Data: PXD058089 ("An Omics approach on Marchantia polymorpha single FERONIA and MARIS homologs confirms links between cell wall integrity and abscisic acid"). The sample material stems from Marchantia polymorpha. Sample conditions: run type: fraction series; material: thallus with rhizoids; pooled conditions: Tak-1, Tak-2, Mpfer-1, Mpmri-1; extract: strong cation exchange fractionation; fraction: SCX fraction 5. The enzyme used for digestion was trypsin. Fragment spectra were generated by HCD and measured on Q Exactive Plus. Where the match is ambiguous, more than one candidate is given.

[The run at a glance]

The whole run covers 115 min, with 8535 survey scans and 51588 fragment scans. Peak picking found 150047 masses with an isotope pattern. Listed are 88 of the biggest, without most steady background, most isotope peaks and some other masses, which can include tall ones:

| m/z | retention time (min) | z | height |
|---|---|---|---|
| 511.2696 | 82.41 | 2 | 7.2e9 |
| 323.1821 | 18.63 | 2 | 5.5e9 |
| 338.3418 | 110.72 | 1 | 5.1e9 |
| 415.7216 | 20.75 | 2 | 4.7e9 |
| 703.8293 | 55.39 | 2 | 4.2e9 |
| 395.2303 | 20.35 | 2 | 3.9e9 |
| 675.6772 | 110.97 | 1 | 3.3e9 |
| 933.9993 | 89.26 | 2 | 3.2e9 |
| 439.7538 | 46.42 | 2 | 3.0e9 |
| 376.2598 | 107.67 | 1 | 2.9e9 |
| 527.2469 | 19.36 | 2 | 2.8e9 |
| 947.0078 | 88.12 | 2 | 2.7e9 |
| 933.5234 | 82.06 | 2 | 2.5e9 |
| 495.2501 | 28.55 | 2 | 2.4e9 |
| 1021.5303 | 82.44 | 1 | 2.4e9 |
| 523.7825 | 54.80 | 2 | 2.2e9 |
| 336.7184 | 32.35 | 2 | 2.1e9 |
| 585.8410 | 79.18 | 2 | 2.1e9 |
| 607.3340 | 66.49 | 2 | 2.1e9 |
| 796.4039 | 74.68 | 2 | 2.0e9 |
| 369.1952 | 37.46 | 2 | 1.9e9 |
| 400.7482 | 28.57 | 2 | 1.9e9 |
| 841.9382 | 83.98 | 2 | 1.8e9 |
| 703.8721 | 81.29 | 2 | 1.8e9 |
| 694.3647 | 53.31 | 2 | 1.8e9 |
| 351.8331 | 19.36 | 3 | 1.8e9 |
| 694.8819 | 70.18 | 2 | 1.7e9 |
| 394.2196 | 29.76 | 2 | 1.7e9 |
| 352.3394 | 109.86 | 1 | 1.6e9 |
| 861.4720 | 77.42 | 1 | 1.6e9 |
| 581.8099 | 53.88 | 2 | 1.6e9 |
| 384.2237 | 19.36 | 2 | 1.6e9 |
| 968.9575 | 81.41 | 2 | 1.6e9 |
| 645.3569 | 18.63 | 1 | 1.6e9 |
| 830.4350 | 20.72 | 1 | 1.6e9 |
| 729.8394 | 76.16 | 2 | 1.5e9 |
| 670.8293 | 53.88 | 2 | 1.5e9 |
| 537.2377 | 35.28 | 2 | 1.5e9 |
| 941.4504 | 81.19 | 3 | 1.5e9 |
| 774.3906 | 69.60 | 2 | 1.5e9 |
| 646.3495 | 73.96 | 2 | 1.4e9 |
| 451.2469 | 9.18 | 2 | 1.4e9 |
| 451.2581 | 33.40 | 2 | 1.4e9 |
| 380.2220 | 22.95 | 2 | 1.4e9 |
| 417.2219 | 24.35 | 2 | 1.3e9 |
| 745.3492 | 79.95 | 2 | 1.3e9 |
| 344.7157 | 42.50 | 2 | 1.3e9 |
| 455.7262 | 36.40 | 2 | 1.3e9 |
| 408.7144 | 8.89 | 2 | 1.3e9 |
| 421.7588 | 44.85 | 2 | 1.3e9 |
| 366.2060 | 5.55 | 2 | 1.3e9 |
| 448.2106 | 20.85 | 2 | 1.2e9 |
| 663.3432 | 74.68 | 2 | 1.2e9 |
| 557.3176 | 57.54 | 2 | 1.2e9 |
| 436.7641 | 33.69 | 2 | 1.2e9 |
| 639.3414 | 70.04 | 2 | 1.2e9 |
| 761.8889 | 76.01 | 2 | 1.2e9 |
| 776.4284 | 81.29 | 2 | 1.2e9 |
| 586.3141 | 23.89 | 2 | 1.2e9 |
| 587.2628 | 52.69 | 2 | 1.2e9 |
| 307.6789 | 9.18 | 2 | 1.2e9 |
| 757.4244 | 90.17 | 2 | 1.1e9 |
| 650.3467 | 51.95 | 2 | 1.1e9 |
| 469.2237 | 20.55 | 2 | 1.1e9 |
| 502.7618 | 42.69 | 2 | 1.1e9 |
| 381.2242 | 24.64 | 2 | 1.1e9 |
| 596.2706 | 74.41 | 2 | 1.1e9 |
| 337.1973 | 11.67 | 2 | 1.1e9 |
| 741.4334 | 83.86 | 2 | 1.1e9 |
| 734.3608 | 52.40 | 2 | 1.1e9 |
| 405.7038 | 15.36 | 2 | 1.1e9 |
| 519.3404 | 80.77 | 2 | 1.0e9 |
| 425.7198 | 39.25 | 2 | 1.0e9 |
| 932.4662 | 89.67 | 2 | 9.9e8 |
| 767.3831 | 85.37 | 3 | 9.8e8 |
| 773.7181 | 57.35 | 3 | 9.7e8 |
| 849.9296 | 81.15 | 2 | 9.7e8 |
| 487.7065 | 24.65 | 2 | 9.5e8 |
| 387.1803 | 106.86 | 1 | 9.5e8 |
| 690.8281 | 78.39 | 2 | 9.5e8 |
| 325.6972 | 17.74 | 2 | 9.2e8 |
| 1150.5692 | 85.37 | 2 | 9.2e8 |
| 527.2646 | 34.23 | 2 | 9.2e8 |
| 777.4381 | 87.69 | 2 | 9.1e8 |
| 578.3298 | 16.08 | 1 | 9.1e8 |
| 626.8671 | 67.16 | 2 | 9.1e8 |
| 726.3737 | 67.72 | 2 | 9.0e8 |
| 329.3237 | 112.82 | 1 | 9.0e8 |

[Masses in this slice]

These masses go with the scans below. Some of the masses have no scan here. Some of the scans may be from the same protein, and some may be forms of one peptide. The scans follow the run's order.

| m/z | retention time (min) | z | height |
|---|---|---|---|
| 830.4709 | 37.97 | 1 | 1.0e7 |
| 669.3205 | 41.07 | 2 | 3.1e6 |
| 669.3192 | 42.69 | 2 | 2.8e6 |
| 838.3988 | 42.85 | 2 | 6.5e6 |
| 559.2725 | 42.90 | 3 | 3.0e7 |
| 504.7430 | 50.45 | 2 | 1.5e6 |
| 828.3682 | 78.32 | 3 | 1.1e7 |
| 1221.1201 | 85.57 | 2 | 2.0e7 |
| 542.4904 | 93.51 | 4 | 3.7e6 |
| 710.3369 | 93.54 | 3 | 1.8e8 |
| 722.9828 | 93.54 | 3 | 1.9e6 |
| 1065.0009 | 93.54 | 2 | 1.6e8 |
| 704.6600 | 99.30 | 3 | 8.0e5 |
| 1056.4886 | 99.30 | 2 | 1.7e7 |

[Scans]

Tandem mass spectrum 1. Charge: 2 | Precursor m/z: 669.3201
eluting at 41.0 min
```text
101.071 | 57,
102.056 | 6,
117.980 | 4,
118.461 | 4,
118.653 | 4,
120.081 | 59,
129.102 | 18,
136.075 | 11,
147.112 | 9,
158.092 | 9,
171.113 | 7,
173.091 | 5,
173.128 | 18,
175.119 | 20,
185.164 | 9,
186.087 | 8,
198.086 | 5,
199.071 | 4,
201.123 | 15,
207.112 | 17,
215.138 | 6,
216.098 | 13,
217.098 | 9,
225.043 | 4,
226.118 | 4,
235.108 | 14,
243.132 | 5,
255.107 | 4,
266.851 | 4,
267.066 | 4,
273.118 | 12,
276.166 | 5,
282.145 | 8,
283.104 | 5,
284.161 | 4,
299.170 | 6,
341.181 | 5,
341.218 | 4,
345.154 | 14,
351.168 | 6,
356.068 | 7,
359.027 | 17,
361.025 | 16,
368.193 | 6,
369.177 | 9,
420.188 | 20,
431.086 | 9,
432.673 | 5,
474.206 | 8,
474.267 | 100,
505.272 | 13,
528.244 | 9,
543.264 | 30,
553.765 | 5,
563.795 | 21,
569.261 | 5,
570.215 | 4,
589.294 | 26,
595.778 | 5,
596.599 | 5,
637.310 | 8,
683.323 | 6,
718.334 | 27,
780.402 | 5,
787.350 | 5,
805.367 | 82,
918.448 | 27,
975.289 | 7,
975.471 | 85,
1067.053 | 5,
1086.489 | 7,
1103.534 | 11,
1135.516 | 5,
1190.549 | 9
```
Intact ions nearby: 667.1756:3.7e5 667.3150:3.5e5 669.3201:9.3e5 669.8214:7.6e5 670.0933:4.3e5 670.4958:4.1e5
Ranked matches: {"FSQGLSQ(deam)DPTTR": 0.99}
Fragment annotation: 101.071 -> imm. Q, 120.081 -> imm. F, 158.092 -> y1-NH3, 171.113 -> GL internal, 173.128 -> LS-CO internal, 175.119 -> y1, 186.087 -> QG internal, 198.086 -> SQ-H2O internal, 201.123 -> LS internal, 207.112 -> a2, 216.098 -> SQ internal, 217.098 -> b2-H2O, 235.108 -> b2, 255.107 -> SQG-H2O internal, 273.118 -> SQG internal, 276.166 -> y2, 299.170 -> QGL internal, 345.154 -> b3-H2O, 420.188 -> b4, 474.267 -> y4, 543.264 -> y10-H2O^2, 589.294 -> y5, 595.778 -> y11^2, 718.334 -> y6, 787.350 -> y7-H2O, 805.367 -> y7, 918.448 -> y8, 975.471 -> y9, 1086.489 -> y10-NH3, 1103.534 -> y10, 1190.549 -> y11

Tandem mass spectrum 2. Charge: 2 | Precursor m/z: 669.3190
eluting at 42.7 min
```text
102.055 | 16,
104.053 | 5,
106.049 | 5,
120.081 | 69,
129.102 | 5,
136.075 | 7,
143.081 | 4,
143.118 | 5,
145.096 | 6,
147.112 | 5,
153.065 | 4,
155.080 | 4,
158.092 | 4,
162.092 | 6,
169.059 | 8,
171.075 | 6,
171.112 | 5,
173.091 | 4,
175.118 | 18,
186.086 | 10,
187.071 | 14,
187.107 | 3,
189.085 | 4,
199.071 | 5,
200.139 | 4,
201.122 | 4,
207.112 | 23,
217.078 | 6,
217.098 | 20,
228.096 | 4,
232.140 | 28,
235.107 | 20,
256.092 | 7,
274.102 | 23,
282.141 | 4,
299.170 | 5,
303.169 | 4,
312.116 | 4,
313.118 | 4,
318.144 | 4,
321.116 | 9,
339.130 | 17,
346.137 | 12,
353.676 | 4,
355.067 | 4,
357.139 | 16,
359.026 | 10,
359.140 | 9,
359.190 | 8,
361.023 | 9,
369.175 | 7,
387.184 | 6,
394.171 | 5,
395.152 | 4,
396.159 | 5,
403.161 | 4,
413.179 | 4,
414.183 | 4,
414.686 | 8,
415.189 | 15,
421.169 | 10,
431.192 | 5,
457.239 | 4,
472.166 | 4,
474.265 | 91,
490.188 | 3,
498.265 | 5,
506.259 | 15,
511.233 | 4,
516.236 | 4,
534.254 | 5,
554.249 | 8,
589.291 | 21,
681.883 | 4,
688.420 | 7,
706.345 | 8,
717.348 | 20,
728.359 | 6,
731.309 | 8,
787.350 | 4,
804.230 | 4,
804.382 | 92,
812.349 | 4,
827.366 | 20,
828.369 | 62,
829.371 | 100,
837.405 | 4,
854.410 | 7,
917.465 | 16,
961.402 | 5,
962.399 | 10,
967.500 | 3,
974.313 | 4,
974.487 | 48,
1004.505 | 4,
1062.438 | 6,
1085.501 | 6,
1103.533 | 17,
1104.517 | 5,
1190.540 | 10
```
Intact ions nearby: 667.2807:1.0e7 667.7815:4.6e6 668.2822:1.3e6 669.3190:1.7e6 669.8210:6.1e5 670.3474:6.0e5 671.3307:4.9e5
Same precursor as scan 1, but 2 min later. A modification may sit on another residue here, which would move the fragments between the two sites. The peaks in common include scan 1's b2, y1, y4, y5 and y10.
Ranked matches: {"FSQ(deam)GLSQDPTTR": 0.99}
Fragment annotation: 120.081 -> imm. F, 143.118 -> GL-CO internal, 158.092 -> y1-NH3, 171.112 -> GL internal, 175.118 -> y1, 187.071 -> Q(deam)G internal, 201.122 -> LS internal, 207.112 -> a2, 217.098 -> b2-H2O, 235.107 -> b2, 256.092 -> SQ(deam)G-H2O internal, 274.102 -> SQ(deam)G internal, 346.137 -> b3-H2O, 387.184 -> SQ(deam)GL internal, 403.161 -> b4-H2O, 421.169 -> b4, 457.239 -> y4-NH3, 474.265 -> y4, 506.259 -> a5, 534.254 -> b5, 589.291 -> y5, 717.348 -> y6, 787.350 -> y7-NH3, 804.382 -> y7, 917.465 -> y8, 974.487 -> y9, 1103.533 -> y10

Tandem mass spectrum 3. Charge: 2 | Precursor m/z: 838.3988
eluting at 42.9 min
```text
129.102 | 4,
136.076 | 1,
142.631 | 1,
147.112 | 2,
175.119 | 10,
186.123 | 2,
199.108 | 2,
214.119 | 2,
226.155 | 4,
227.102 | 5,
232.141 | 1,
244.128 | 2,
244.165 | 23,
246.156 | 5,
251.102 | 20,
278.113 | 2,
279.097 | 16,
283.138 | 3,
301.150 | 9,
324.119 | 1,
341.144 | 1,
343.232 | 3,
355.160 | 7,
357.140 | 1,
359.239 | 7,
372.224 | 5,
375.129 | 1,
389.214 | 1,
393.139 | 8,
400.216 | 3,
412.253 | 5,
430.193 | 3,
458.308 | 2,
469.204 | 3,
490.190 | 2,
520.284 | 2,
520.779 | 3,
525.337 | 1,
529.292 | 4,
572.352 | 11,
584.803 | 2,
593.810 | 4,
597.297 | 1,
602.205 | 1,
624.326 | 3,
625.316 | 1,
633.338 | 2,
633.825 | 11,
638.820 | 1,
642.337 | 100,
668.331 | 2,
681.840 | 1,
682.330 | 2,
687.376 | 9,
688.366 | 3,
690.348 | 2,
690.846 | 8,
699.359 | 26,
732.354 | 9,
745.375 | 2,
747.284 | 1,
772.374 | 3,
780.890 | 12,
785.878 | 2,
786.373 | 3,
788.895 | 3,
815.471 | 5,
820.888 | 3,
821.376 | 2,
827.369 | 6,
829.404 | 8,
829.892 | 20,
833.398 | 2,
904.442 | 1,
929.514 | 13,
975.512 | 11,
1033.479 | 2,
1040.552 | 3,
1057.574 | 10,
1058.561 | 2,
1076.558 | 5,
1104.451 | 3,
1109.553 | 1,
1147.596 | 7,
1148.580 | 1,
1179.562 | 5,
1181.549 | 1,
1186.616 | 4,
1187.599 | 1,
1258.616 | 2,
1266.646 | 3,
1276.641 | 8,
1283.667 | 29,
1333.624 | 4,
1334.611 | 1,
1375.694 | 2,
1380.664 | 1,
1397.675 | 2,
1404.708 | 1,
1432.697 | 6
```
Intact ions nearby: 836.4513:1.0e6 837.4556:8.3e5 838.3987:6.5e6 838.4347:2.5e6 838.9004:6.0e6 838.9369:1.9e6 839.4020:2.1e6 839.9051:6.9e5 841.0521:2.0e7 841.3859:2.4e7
Ranked matches: {"DYNPEQNKDNVLAR": 0.90}
Fragment annotation: 136.076 -> imm. Y, 175.119 -> y1, 186.123 -> NV-CO internal, 199.108 -> PE-CO internal, 214.119 -> NV internal, 227.102 -> PE internal, 244.128 -> KD internal, 246.156 -> y2, 251.102 -> a2, 278.113 -> YN internal, 279.097 -> b2, 341.144 -> NPE internal, 355.160 -> PEQ internal, 359.239 -> y3, 375.129 -> b3-H2O, 393.139 -> b3, 458.308 -> y4, 469.204 -> NPEQ internal, 490.190 -> b4, 520.284 -> y9-H2O^2, 520.779 -> y9-NH3^2, 529.292 -> y9^2, 572.352 -> y5, 584.803 -> y10-H2O^2, 593.810 -> y10^2, 597.297 -> PEQNK internal, 602.205 -> b5-NH3, 633.338 -> y11-H2O^2, 633.825 -> y11-NH3^2, 642.337 -> y11^2, 687.376 -> y6, 690.348 -> y12-H2O^2, 690.846 -> y12-NH3^2, 699.359 -> y12^2, 772.374 -> y13-NH3^2, 780.890 -> y13^2, 815.471 -> y7, 829.404 -> p-H2O^2, 829.892 -> p-NH3^2, 929.514 -> y8, 1040.552 -> y9-NH3, 1057.574 -> y9, 1104.451 -> b9, 1186.616 -> y10, 1266.646 -> y11-NH3, 1283.667 -> y11
Further peaks fit a co-eluting peptide: VSNVEATPYKEDVPK (2+, m/z 838.43): 147.112 -> y1, 244.165 -> y2, 301.150 -> b3, 343.232 -> y3, 400.216 -> b4, 975.512 -> y8, 1076.558 -> y9, 1147.596 -> y10, 1276.641 -> y11, 1333.624 -> b12, 1432.697 -> b13

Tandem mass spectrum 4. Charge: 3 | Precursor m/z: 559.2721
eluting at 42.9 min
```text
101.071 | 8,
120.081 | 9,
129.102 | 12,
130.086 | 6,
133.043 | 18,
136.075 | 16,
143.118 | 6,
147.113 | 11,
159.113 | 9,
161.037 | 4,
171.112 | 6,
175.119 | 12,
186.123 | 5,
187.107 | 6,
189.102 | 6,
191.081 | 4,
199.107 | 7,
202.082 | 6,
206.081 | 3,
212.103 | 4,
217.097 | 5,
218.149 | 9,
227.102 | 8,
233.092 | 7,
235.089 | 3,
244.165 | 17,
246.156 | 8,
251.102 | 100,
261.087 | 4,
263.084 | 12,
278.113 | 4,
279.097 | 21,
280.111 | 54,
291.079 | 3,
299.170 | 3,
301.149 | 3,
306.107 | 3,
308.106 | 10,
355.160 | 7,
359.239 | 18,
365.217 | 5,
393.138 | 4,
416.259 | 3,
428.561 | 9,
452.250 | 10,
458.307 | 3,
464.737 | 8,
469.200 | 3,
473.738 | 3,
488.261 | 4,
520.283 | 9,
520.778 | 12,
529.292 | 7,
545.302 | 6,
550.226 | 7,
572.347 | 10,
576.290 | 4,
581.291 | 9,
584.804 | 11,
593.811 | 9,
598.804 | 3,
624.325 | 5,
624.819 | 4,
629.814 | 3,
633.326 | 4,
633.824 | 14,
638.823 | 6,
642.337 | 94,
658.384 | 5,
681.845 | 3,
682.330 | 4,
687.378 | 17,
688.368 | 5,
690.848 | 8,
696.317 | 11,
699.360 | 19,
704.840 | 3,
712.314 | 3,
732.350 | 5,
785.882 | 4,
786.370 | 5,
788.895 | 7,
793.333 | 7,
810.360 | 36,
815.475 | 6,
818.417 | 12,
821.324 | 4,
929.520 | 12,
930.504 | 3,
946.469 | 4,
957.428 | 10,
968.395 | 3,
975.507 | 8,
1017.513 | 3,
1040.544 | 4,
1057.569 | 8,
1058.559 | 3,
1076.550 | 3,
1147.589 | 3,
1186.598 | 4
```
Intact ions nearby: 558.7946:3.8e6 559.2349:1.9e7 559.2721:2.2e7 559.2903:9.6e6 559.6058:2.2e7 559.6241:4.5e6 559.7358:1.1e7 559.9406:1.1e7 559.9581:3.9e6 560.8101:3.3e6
Same neutral mass as scan 3, at another charge and at about the same time. Shared peaks include scan 3's y6, y7, y8, y9, y9^2, y10^2, y11^2 and y12^2.
Ranked matches: {"DYNPEQNKDNVLAR": 0.99}
Fragment annotation: 101.071 -> imm. Q, 136.075 -> imm. Y, 175.119 -> y1, 199.107 -> PE-CO internal, 212.103 -> NP internal, 227.102 -> PE internal, 246.156 -> y2, 251.102 -> a2, 261.087 -> b2-H2O, 278.113 -> YN internal, 279.097 -> b2, 355.160 -> PEQ internal, 359.239 -> y3, 393.138 -> b3, 428.561 -> y11^3, 458.307 -> y4, 469.200 -> NPEQ internal, 520.283 -> y9-H2O^2, 520.778 -> y9-NH3^2, 529.292 -> y9^2, 572.347 -> y5, 584.804 -> y10-H2O^2, 593.811 -> y10^2, 633.326 -> y11-H2O^2, 633.824 -> y11-NH3^2, 642.337 -> y11^2, 687.378 -> y6, 690.848 -> y12-NH3^2, 699.360 -> y12^2, 815.475 -> y7, 929.520 -> y8, 1040.544 -> y9-NH3, 1057.569 -> y9

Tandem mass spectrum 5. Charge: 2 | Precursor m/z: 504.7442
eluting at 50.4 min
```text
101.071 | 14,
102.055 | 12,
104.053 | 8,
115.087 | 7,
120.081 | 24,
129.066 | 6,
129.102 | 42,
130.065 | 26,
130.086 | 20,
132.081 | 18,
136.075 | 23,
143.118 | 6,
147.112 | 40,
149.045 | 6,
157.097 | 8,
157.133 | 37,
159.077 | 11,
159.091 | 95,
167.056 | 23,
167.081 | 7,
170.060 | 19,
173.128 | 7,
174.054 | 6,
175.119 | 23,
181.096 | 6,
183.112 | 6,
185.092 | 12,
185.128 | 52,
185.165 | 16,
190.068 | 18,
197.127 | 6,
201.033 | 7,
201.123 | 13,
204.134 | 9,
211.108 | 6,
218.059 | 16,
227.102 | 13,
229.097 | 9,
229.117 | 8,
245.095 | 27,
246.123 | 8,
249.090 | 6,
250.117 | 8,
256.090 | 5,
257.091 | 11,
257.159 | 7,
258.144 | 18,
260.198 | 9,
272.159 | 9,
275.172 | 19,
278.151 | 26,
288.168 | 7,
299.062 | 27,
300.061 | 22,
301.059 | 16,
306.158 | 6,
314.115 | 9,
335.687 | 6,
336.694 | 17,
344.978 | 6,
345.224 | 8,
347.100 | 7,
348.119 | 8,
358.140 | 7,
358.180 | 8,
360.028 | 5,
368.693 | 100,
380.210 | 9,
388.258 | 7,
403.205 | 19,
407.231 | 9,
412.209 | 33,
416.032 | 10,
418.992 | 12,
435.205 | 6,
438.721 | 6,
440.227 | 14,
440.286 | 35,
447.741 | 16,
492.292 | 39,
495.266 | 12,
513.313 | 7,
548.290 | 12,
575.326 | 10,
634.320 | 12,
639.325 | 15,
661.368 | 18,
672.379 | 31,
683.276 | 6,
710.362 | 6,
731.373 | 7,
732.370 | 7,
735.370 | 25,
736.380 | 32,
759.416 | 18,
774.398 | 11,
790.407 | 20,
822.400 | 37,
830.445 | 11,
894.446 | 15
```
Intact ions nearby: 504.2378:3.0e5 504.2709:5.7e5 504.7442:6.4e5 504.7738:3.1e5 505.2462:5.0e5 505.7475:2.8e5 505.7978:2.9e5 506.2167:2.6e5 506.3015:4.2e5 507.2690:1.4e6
Ranked matches: {"WSTMDIQK": 0.95}
Fragment annotation: 101.071 -> imm. Q, 104.053 -> imm. M, 129.102 -> y1-H2O, 130.086 -> y1-NH3, 147.112 -> y1, 159.091 -> imm. W, 246.123 -> a2, 257.159 -> y2-H2O, 258.144 -> y2-NH3, 275.172 -> y2, 388.258 -> y3, 634.320 -> y5, 735.370 -> y6, 822.400 -> y7
Further peaks fit a co-eluting peptide: LASPM(ox)FVAR (2+, m/z 504.27): 175.119 -> y1, 185.128 -> b2, 272.159 -> b3, 345.224 -> y3, 492.292 -> y4, 639.325 -> y5, 736.380 -> y6, 894.446 -> y8

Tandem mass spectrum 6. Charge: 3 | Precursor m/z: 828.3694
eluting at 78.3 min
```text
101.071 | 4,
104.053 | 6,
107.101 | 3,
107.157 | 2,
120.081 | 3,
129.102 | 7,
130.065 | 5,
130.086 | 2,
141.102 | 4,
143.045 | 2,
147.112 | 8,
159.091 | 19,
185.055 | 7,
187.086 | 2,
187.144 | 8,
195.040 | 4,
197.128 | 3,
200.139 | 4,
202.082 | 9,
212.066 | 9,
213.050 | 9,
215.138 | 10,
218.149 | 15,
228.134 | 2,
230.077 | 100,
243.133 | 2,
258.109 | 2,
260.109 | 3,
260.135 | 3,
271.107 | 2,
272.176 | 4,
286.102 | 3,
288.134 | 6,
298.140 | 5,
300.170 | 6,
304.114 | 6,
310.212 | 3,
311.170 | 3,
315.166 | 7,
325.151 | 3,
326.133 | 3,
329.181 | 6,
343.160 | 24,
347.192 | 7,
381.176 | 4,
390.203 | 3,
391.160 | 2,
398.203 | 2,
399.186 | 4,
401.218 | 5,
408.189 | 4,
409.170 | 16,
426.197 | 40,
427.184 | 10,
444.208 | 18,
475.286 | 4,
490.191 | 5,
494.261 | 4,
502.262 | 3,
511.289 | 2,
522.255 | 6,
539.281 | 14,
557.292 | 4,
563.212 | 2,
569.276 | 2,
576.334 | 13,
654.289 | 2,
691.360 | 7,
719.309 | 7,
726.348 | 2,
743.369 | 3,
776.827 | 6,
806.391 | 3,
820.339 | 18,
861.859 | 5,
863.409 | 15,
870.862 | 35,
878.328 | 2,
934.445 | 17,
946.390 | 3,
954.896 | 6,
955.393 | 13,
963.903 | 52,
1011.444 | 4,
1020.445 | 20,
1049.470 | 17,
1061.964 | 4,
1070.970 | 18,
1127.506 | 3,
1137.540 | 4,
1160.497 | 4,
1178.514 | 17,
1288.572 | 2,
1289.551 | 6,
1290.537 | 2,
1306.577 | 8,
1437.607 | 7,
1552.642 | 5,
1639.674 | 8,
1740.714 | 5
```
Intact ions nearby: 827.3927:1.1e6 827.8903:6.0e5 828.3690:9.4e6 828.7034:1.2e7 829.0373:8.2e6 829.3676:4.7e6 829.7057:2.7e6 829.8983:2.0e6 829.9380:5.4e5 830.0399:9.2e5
Ranked matches: {"DNLTLWTSDMQEDAGDDTKEAK": 0.99}
Fragment annotation: 101.071 -> imm. Q, 104.053 -> imm. M, 129.102 -> y1-H2O, 130.086 -> y1-NH3, 147.112 -> y1, 159.091 -> imm. W, 187.144 -> LT-CO internal, 197.128 -> LT-H2O internal, 200.139 -> y2-H2O, 202.082 -> a2, 212.066 -> b2-H2O, 213.050 -> b2-NH3, 215.138 -> LT internal, 218.149 -> y2, 228.134 -> NL internal, 230.077 -> b2, 258.109 -> QE internal, 272.176 -> LW-CO internal, 286.102 -> TSD-H2O internal, 288.134 -> WT internal, 300.170 -> LW internal, 304.114 -> TSD internal, 315.166 -> a3, 325.151 -> b3-H2O, 326.133 -> b3-NH3, 329.181 -> y3-H2O, 343.160 -> b3, 347.192 -> y3, 401.218 -> TLW internal, 426.197 -> b4-H2O, 427.184 -> b4-NH3, 444.208 -> b4, 475.286 -> y4, 490.191 -> WTSD internal, 502.262 -> TLWT internal, 539.281 -> b5-H2O, 557.292 -> b5, 576.334 -> y5, 691.360 -> y6, 719.309 -> y13^2, 726.348 -> b6-NH3, 743.369 -> b6, 776.827 -> y14^2, 806.391 -> y7, 820.339 -> y15^2, 861.859 -> y16-H2O^2, 863.409 -> y8, 870.862 -> y16^2, 934.445 -> y9, 954.896 -> y17-H2O^2, 955.393 -> y17-NH3^2, 963.903 -> y17^2, 1011.444 -> y18-H2O^2, 1020.445 -> y18^2, 1049.470 -> y10, 1061.964 -> y19-H2O^2, 1070.970 -> y19^2, 1127.506 -> y20^2, 1160.497 -> b10-NH3, 1178.514 -> y11, 1289.551 -> y12-NH3, 1306.577 -> y12, 1437.607 -> y13, 1552.642 -> y14, 1639.674 -> y15, 1740.714 -> y16

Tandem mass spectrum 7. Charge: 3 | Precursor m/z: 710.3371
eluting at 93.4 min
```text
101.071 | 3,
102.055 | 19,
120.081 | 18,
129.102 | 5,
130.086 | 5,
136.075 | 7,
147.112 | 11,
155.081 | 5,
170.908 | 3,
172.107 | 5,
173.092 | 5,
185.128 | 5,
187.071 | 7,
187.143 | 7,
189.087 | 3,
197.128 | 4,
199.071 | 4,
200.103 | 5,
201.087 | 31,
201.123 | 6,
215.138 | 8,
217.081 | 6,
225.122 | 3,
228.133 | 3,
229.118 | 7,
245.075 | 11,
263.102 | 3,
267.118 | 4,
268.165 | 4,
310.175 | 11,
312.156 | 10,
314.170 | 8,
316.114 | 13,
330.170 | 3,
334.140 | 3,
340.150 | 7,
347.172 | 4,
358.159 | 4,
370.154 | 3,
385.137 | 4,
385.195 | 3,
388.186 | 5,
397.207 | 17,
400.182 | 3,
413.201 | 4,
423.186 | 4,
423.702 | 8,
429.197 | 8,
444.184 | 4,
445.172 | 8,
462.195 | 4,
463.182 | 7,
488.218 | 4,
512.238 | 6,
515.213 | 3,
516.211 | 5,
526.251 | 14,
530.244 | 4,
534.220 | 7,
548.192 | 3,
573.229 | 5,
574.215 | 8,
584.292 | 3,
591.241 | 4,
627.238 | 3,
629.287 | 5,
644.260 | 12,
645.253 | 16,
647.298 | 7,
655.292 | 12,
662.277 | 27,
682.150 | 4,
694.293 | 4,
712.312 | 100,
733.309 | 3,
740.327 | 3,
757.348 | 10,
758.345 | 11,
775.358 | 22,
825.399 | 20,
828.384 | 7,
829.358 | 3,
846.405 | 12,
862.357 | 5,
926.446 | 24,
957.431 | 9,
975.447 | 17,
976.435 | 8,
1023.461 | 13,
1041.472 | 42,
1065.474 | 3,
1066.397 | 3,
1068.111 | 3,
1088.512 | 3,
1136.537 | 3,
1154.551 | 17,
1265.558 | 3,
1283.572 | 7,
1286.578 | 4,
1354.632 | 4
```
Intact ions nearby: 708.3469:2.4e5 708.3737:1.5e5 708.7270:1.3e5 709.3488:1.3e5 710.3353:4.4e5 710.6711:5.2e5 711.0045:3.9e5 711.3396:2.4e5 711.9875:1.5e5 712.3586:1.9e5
Ranked matches: {"QAFDEAIAELDTLGEESYK": 0.99}
Fragment annotation: 101.071 -> a1, 102.055 -> imm. E, 120.081 -> imm. F, 129.102 -> y1-H2O, 130.086 -> y1-NH3, 136.075 -> imm. Y, 147.112 -> y1, 172.107 -> a2, 173.092 -> EA-CO internal, 185.128 -> AI internal, 187.071 -> GE internal, 187.143 -> TL-CO internal, 189.087 -> DT-CO internal, 197.128 -> TL-H2O internal, 199.071 -> DT-H2O internal, 200.103 -> b2, 201.087 -> EA internal, 201.123 -> LD-CO internal, 215.138 -> TL internal, 217.081 -> DT internal, 229.118 -> LD internal, 245.075 -> DE internal, 263.102 -> FD internal, 310.175 -> y2, 314.170 -> EAI internal, 316.114 -> DEA internal, 334.140 -> AFD internal, 340.150 -> ELD-H2O internal, 347.172 -> b3, 358.159 -> ELD internal, 397.207 -> y3, 413.201 -> y7^2, 429.197 -> DEAI internal, 444.184 -> b4-H2O, 445.172 -> b4-NH3, 462.195 -> b4, 463.182 -> AFDE internal, 512.238 -> y9-H2O^2, 526.251 -> y4, 573.229 -> b5-H2O, 574.215 -> b5-NH3, 591.241 -> b5, 644.260 -> b6-H2O, 645.253 -> b6-NH3, 655.292 -> y5, 662.277 -> b6, 712.312 -> y6, 757.348 -> b7-H2O, 775.358 -> b7, 825.399 -> y7, 828.384 -> b8-H2O, 846.405 -> b8, 926.446 -> y8, 957.431 -> b9-H2O, 975.447 -> b9, 1023.461 -> y9-H2O, 1041.472 -> y9, 1088.512 -> b10, 1136.537 -> y10-H2O, 1154.551 -> y10, 1286.578 -> b12-H2O, 1354.632 -> y12

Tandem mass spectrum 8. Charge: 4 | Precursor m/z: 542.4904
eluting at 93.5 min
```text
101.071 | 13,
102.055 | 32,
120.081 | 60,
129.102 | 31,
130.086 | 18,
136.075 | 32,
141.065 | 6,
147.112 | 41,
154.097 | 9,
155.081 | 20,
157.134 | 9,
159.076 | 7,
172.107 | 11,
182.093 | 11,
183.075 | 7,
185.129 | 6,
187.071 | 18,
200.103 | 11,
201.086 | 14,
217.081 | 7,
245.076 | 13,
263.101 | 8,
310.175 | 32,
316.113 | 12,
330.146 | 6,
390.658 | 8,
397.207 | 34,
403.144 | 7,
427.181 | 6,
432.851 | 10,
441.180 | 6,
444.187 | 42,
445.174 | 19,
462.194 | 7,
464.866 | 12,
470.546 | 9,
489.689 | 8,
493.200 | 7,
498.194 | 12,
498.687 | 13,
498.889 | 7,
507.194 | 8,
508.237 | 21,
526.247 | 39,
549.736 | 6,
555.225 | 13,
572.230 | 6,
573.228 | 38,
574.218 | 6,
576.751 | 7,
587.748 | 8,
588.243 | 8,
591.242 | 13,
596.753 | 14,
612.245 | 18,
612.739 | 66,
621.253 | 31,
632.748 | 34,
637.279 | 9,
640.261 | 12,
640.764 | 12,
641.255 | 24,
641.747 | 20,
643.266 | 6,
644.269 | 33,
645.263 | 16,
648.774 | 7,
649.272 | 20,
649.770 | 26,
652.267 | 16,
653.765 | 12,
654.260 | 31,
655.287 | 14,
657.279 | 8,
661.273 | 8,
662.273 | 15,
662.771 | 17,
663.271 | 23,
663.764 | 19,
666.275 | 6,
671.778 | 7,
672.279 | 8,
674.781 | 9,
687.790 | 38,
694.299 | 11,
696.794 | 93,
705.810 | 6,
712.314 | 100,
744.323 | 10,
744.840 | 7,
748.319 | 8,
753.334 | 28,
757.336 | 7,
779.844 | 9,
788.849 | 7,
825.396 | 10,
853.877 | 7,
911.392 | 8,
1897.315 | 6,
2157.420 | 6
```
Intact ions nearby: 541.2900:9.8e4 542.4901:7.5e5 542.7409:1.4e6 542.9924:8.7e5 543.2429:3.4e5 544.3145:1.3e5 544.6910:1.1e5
Compared with scan 7, the neutral mass is about 37.94 Da heavier. Shared peaks include scan 7's b6, y1, y2, y3, y4, y5, y6 and y7.
Ranked matches: {"QAFDEAIAELDTLGEESYK and a calcium ion in place of two protons (+37.947 Da), position not fixed by the fragments": 0.90}
Fragment annotation: 101.071 -> a1, 102.055 -> imm. E, 120.081 -> imm. F, 129.102 -> y1-H2O, 130.086 -> y1-NH3, 136.075 -> imm. Y, 147.112 -> y1, 157.134 -> AI-CO internal, 159.076 -> GE-CO internal, 172.107 -> a2, 182.093 -> b2-H2O, 183.075 -> b2-NH3, 185.129 -> AI internal, 187.071 -> GE internal, 200.103 -> b2, 201.086 -> EA internal, 217.081 -> ES internal, 245.076 -> DE internal, 263.101 -> FD internal, 310.175 -> y2, 316.113 -> DEA internal, 330.146 -> b3-NH3, 397.207 -> y3, 403.144 -> GEES internal, 444.187 -> b4-H2O, 445.174 -> b4-NH3, 462.194 -> b4, 508.237 -> y4-H2O, 526.247 -> y4, 573.228 -> b5-H2O, 574.218 -> b5-NH3, 587.748 -> y10-H2O^2, 588.243 -> y10-NH3^2, 591.242 -> b5, 596.753 -> y10^2, 637.279 -> y5-H2O, 644.269 -> b6-H2O, 652.267 -> y11-H2O^2, 655.287 -> y5, 661.273 -> y11^2, 662.273 -> b6, 687.790 -> y12-H2O^2, 694.299 -> y6-H2O, 696.794 -> y12^2, 712.314 -> y6, 744.323 -> y13-H2O^2, 753.334 -> y13^2, 779.844 -> y14-H2O^2, 788.849 -> y14^2, 825.396 -> y7

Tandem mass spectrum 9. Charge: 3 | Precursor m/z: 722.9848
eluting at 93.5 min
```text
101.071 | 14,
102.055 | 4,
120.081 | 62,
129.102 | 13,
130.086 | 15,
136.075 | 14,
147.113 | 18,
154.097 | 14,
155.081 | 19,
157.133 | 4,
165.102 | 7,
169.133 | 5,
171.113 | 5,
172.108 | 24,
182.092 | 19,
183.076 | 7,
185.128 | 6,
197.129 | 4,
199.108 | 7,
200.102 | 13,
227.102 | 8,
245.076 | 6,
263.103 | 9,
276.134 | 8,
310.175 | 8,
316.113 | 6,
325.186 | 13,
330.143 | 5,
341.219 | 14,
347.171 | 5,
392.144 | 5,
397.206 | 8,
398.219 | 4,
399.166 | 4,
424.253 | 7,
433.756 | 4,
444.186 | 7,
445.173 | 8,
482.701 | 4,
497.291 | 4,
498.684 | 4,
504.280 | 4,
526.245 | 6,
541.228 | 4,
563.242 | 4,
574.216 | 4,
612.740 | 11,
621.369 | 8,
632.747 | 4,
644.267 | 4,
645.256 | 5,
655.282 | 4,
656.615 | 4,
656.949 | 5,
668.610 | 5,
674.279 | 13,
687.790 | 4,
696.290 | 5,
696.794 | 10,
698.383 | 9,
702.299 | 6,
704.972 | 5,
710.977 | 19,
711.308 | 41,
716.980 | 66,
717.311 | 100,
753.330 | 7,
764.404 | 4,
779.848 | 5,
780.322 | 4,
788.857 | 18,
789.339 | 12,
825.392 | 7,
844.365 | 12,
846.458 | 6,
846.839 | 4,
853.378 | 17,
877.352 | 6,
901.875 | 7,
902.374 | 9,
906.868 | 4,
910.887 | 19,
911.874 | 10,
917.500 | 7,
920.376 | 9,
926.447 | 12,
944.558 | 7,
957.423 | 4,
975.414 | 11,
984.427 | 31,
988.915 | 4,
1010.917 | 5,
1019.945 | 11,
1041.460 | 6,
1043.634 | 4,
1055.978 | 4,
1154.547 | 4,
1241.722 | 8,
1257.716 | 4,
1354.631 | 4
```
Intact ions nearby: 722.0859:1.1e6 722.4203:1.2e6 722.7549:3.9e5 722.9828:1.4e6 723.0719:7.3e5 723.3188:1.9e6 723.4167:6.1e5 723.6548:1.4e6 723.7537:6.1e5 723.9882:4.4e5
Same neutral mass as scan 8, at another charge and at about the same time. A modification may sit on another residue here, which would move the fragments between the two sites. Shared peaks include scan 8's y2, y3, y4, y5, y7, y12^2, y13^2 and y14^2.
Ranked matches: {"QAFDEAIAELDTLGEESYK with a calcium ion in place of two protons (+37.947 Da); the site is not settled": 0.90}
Fragment annotation: 101.071 -> a1, 102.055 -> imm. E, 120.081 -> imm. F, 129.102 -> y1-H2O, 130.086 -> y1-NH3, 136.075 -> imm. Y, 147.113 -> y1, 157.133 -> AI-CO internal, 171.113 -> LG internal, 172.108 -> a2, 182.092 -> b2-H2O, 183.076 -> b2-NH3, 185.128 -> AI internal, 199.108 -> y3^2, 200.102 -> b2, 245.076 -> DE internal, 263.103 -> FD internal, 310.175 -> y2, 316.113 -> DEA internal, 330.143 -> b3-NH3, 347.171 -> b3, 392.144 -> FDE internal, 397.206 -> y3, 444.186 -> b4-H2O, 445.173 -> b4-NH3, 526.245 -> y4, 574.216 -> b5-NH3, 644.267 -> b6-H2O, 645.256 -> b6-NH3, 655.282 -> y5, 656.615 -> y17^3, 656.949 -> y17^3 isotope, 687.790 -> y12-H2O^2, 696.794 -> y12^2, 716.980 -> p-H2O^3, 717.311 -> p-NH3^3, 753.330 -> y13^2, 779.848 -> y14-H2O^2, 788.857 -> y14^2, 825.392 -> y7, 844.365 -> y15-H2O^2, 853.378 -> y15^2, 901.875 -> y16-H2O^2, 902.374 -> y16-NH3^2, 910.887 -> y16^2, 926.447 -> y8, 975.414 -> y17-H2O^2, 984.427 -> y17^2, 1019.945 -> y18^2, 1041.460 -> y9, 1154.547 -> y10

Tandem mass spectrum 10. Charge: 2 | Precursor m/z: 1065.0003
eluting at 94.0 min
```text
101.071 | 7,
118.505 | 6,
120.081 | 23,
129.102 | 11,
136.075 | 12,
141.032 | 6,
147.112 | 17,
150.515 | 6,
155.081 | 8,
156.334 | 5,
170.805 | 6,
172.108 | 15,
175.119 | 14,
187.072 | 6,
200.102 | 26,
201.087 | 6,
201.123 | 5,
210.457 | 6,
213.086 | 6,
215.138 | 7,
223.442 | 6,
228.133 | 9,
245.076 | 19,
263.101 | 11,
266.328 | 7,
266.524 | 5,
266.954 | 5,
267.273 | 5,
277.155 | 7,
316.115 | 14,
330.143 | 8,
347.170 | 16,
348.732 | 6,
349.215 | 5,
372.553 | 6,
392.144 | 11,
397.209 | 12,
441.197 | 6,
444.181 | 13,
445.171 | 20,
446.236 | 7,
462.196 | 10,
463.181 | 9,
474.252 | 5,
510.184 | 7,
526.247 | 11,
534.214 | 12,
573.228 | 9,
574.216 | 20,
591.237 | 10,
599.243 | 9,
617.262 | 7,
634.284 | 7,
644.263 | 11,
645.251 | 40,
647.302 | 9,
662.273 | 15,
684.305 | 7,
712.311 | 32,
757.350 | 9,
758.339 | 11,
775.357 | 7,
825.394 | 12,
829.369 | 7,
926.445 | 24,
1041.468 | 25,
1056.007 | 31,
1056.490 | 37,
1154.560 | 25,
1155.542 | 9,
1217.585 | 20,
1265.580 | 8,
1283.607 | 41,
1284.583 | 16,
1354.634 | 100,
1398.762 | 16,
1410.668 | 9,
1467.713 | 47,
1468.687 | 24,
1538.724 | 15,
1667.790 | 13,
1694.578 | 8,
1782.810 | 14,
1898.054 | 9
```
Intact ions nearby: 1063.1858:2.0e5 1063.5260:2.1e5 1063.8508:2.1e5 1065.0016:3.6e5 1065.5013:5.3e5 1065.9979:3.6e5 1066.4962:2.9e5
Same neutral mass as scan 7, in a different charge state. The peaks in common include that scan's y3, y4, y6, y7, y8, y9, y10 and y12.
Ranked matches: {"QAFDEAIAELDTLGEESYK": 0.99}
Fragment annotation: 101.071 -> a1, 120.081 -> imm. F, 129.102 -> y1-H2O, 136.075 -> imm. Y, 147.112 -> y1, 172.108 -> a2, 187.072 -> GE internal, 200.102 -> b2, 201.087 -> EA internal, 215.138 -> TL internal, 245.076 -> DE internal, 263.101 -> FD internal, 316.115 -> DEA internal, 330.143 -> b3-NH3, 347.170 -> b3, 392.144 -> FDE internal, 397.209 -> y3, 444.181 -> b4-H2O, 445.171 -> b4-NH3, 462.196 -> b4, 463.181 -> AFDE internal, 526.247 -> y4, 573.228 -> b5-H2O, 574.216 -> b5-NH3, 591.237 -> b5, 634.284 -> a6, 644.263 -> b6-H2O, 645.251 -> b6-NH3, 662.273 -> b6, 712.311 -> y6, 757.350 -> b7-H2O, 758.339 -> b7-NH3, 775.357 -> b7, 825.394 -> y7, 829.369 -> b8-NH3, 926.445 -> y8, 1041.468 -> y9, 1056.490 -> p-NH3^2, 1154.560 -> y10, 1265.580 -> y11-H2O, 1283.607 -> y11, 1354.634 -> y12, 1467.713 -> y13, 1667.790 -> y15, 1782.810 -> y16

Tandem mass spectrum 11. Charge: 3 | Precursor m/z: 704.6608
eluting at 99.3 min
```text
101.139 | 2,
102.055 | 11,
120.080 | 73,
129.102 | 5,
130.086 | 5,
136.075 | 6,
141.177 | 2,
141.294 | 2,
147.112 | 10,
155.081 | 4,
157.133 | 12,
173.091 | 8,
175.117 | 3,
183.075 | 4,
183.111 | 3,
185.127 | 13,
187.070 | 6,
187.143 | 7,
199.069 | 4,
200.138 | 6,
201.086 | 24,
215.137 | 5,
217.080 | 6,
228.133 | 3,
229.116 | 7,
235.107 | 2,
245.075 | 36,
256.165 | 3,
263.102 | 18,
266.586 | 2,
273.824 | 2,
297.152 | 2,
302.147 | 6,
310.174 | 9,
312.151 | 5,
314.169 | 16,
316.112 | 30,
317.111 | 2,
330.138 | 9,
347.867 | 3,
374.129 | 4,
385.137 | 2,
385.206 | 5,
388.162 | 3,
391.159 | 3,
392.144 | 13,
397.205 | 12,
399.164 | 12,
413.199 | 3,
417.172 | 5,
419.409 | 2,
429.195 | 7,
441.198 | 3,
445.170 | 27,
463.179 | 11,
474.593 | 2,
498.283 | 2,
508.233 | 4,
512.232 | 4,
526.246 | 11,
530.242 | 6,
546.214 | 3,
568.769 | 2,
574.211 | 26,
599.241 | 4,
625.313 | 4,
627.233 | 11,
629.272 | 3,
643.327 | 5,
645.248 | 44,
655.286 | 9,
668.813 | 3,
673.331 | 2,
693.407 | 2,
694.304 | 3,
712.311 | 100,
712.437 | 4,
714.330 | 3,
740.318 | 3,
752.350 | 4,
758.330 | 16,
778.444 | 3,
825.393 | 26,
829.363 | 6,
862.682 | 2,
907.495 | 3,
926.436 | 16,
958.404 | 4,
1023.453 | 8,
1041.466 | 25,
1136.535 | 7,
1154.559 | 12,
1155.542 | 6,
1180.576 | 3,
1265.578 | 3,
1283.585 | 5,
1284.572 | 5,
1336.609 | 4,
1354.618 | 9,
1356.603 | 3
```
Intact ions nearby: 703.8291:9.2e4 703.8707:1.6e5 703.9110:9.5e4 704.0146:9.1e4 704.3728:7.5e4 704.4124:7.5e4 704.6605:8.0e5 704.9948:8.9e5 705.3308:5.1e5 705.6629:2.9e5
Relative to scan 10, the neutral mass is about 17.03 Da lighter. Shared peaks include scan 10's y4, y6, y7, y8, y9, y10, y11 and y12. Moved by the same mass: that scan's b2 to 183.075, b3 to 330.138, b4 to 445.170, b5 to 574.211, b6 to 645.248.
Ranked matches: {"(pyro)-QAFDEAIAELDTLGEESYK": 0.99}
Fragment annotation: 102.055 -> imm. E, 120.080 -> imm. F, 129.102 -> y1-H2O, 130.086 -> y1-NH3, 136.075 -> imm. Y, 147.112 -> y1, 155.081 -> a2, 157.133 -> AI-CO internal, 173.091 -> EA-CO internal, 183.075 -> b2, 185.127 -> AI internal, 187.070 -> GE internal, 187.143 -> TL-CO internal, 199.069 -> DT-H2O internal, 201.086 -> EA internal, 215.137 -> TL internal, 217.080 -> DT internal, 229.116 -> LD internal, 235.107 -> FD-CO internal, 245.075 -> DE internal, 256.165 -> AIA internal, 263.102 -> FD internal, 302.147 -> a3, 310.174 -> y2, 314.169 -> EAI internal, 316.112 -> DEA internal, 330.138 -> b3, 374.129 -> FDE-H2O internal, 385.206 -> EAIA internal, 392.144 -> FDE internal, 397.205 -> y3, 413.199 -> y7^2, 417.172 -> a4, 429.195 -> DEAI internal, 445.170 -> b4, 463.179 -> AFDE internal, 508.233 -> y4-H2O, 512.232 -> y9-H2O^2, 526.246 -> y4, 546.214 -> a5, 568.769 -> y10-H2O^2, 574.211 -> b5, 627.233 -> b6-H2O, 645.248 -> b6, 655.286 -> y5, 668.813 -> y12-H2O^2, 694.304 -> y6-H2O, 712.311 -> y6, 740.318 -> b7-H2O, 758.330 -> b7, 825.393 -> y7, 829.363 -> b8, 926.436 -> y8, 958.404 -> b9, 1023.453 -> y9-H2O, 1041.466 -> y9, 1136.535 -> y10-H2O, 1154.559 -> y10, 1265.578 -> y11-H2O, 1283.585 -> y11, 1336.609 -> y12-H2O, 1354.618 -> y12

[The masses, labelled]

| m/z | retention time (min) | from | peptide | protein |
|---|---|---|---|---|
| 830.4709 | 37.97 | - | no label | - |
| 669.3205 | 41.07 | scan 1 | FSQGLSQ(deam)DPTTR | psaB |
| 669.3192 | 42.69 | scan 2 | FSQ(deam)GLSQDPTTR | psaB |
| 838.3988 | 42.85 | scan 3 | DYNPEQNKDNVLAR | psaB |
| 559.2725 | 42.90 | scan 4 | DYNPEQNKDNVLAR | psaB |
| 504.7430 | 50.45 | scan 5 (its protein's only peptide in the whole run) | WSTMDIQK | Uncharacterized protein (A0A176WLK6) (rests on one peptide) |
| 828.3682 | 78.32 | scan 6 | DNLTLWTSDMQEDAGDDTKEAK | 14-3-3 domain-containing protein (A0A176VJA6) |
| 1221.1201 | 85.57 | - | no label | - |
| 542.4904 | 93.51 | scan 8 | QAFDEAIAELDTLGEESYK with a calcium ion in place of two protons (+37.947 Da); the site is not settled | 14-3-3 domain-containing protein (A0A176VJA6) |
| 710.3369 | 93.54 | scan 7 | QAFDEAIAELDTLGEESYK | 14-3-3 domain-containing protein (A0A176VJA6) |
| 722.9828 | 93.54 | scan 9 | QAFDEAIAELDTLGEESYK + a calcium ion in place of two protons (+37.947 Da) (site open) | 14-3-3 domain-containing protein (A0A176VJA6) |
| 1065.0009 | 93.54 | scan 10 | QAFDEAIAELDTLGEESYK | 14-3-3 domain-containing protein (A0A176VJA6) |
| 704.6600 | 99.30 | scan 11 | (pyro)-QAFDEAIAELDTLGEESYK | 14-3-3 domain-containing protein (A0A176VJA6) |
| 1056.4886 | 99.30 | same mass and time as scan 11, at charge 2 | (pyro)-QAFDEAIAELDTLGEESYK | 14-3-3 domain-containing protein (A0A176VJA6) |

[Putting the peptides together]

- Scans 1, 2, 3 and 4: 2 peptides of Photosystem I P700 chlorophyll a apoprotein A2 (psaB, P06408). These scans cover residues 8-19 and 397-410 of its 734 residues.
- Scans 6, 7, 8, 9, 10 and 11: 2 peptides of 14-3-3 domain-containing protein (AXG93_1130s1190, A0A176VJA6). These scans cover residues 203-221 and 232-253 of its 260 residues.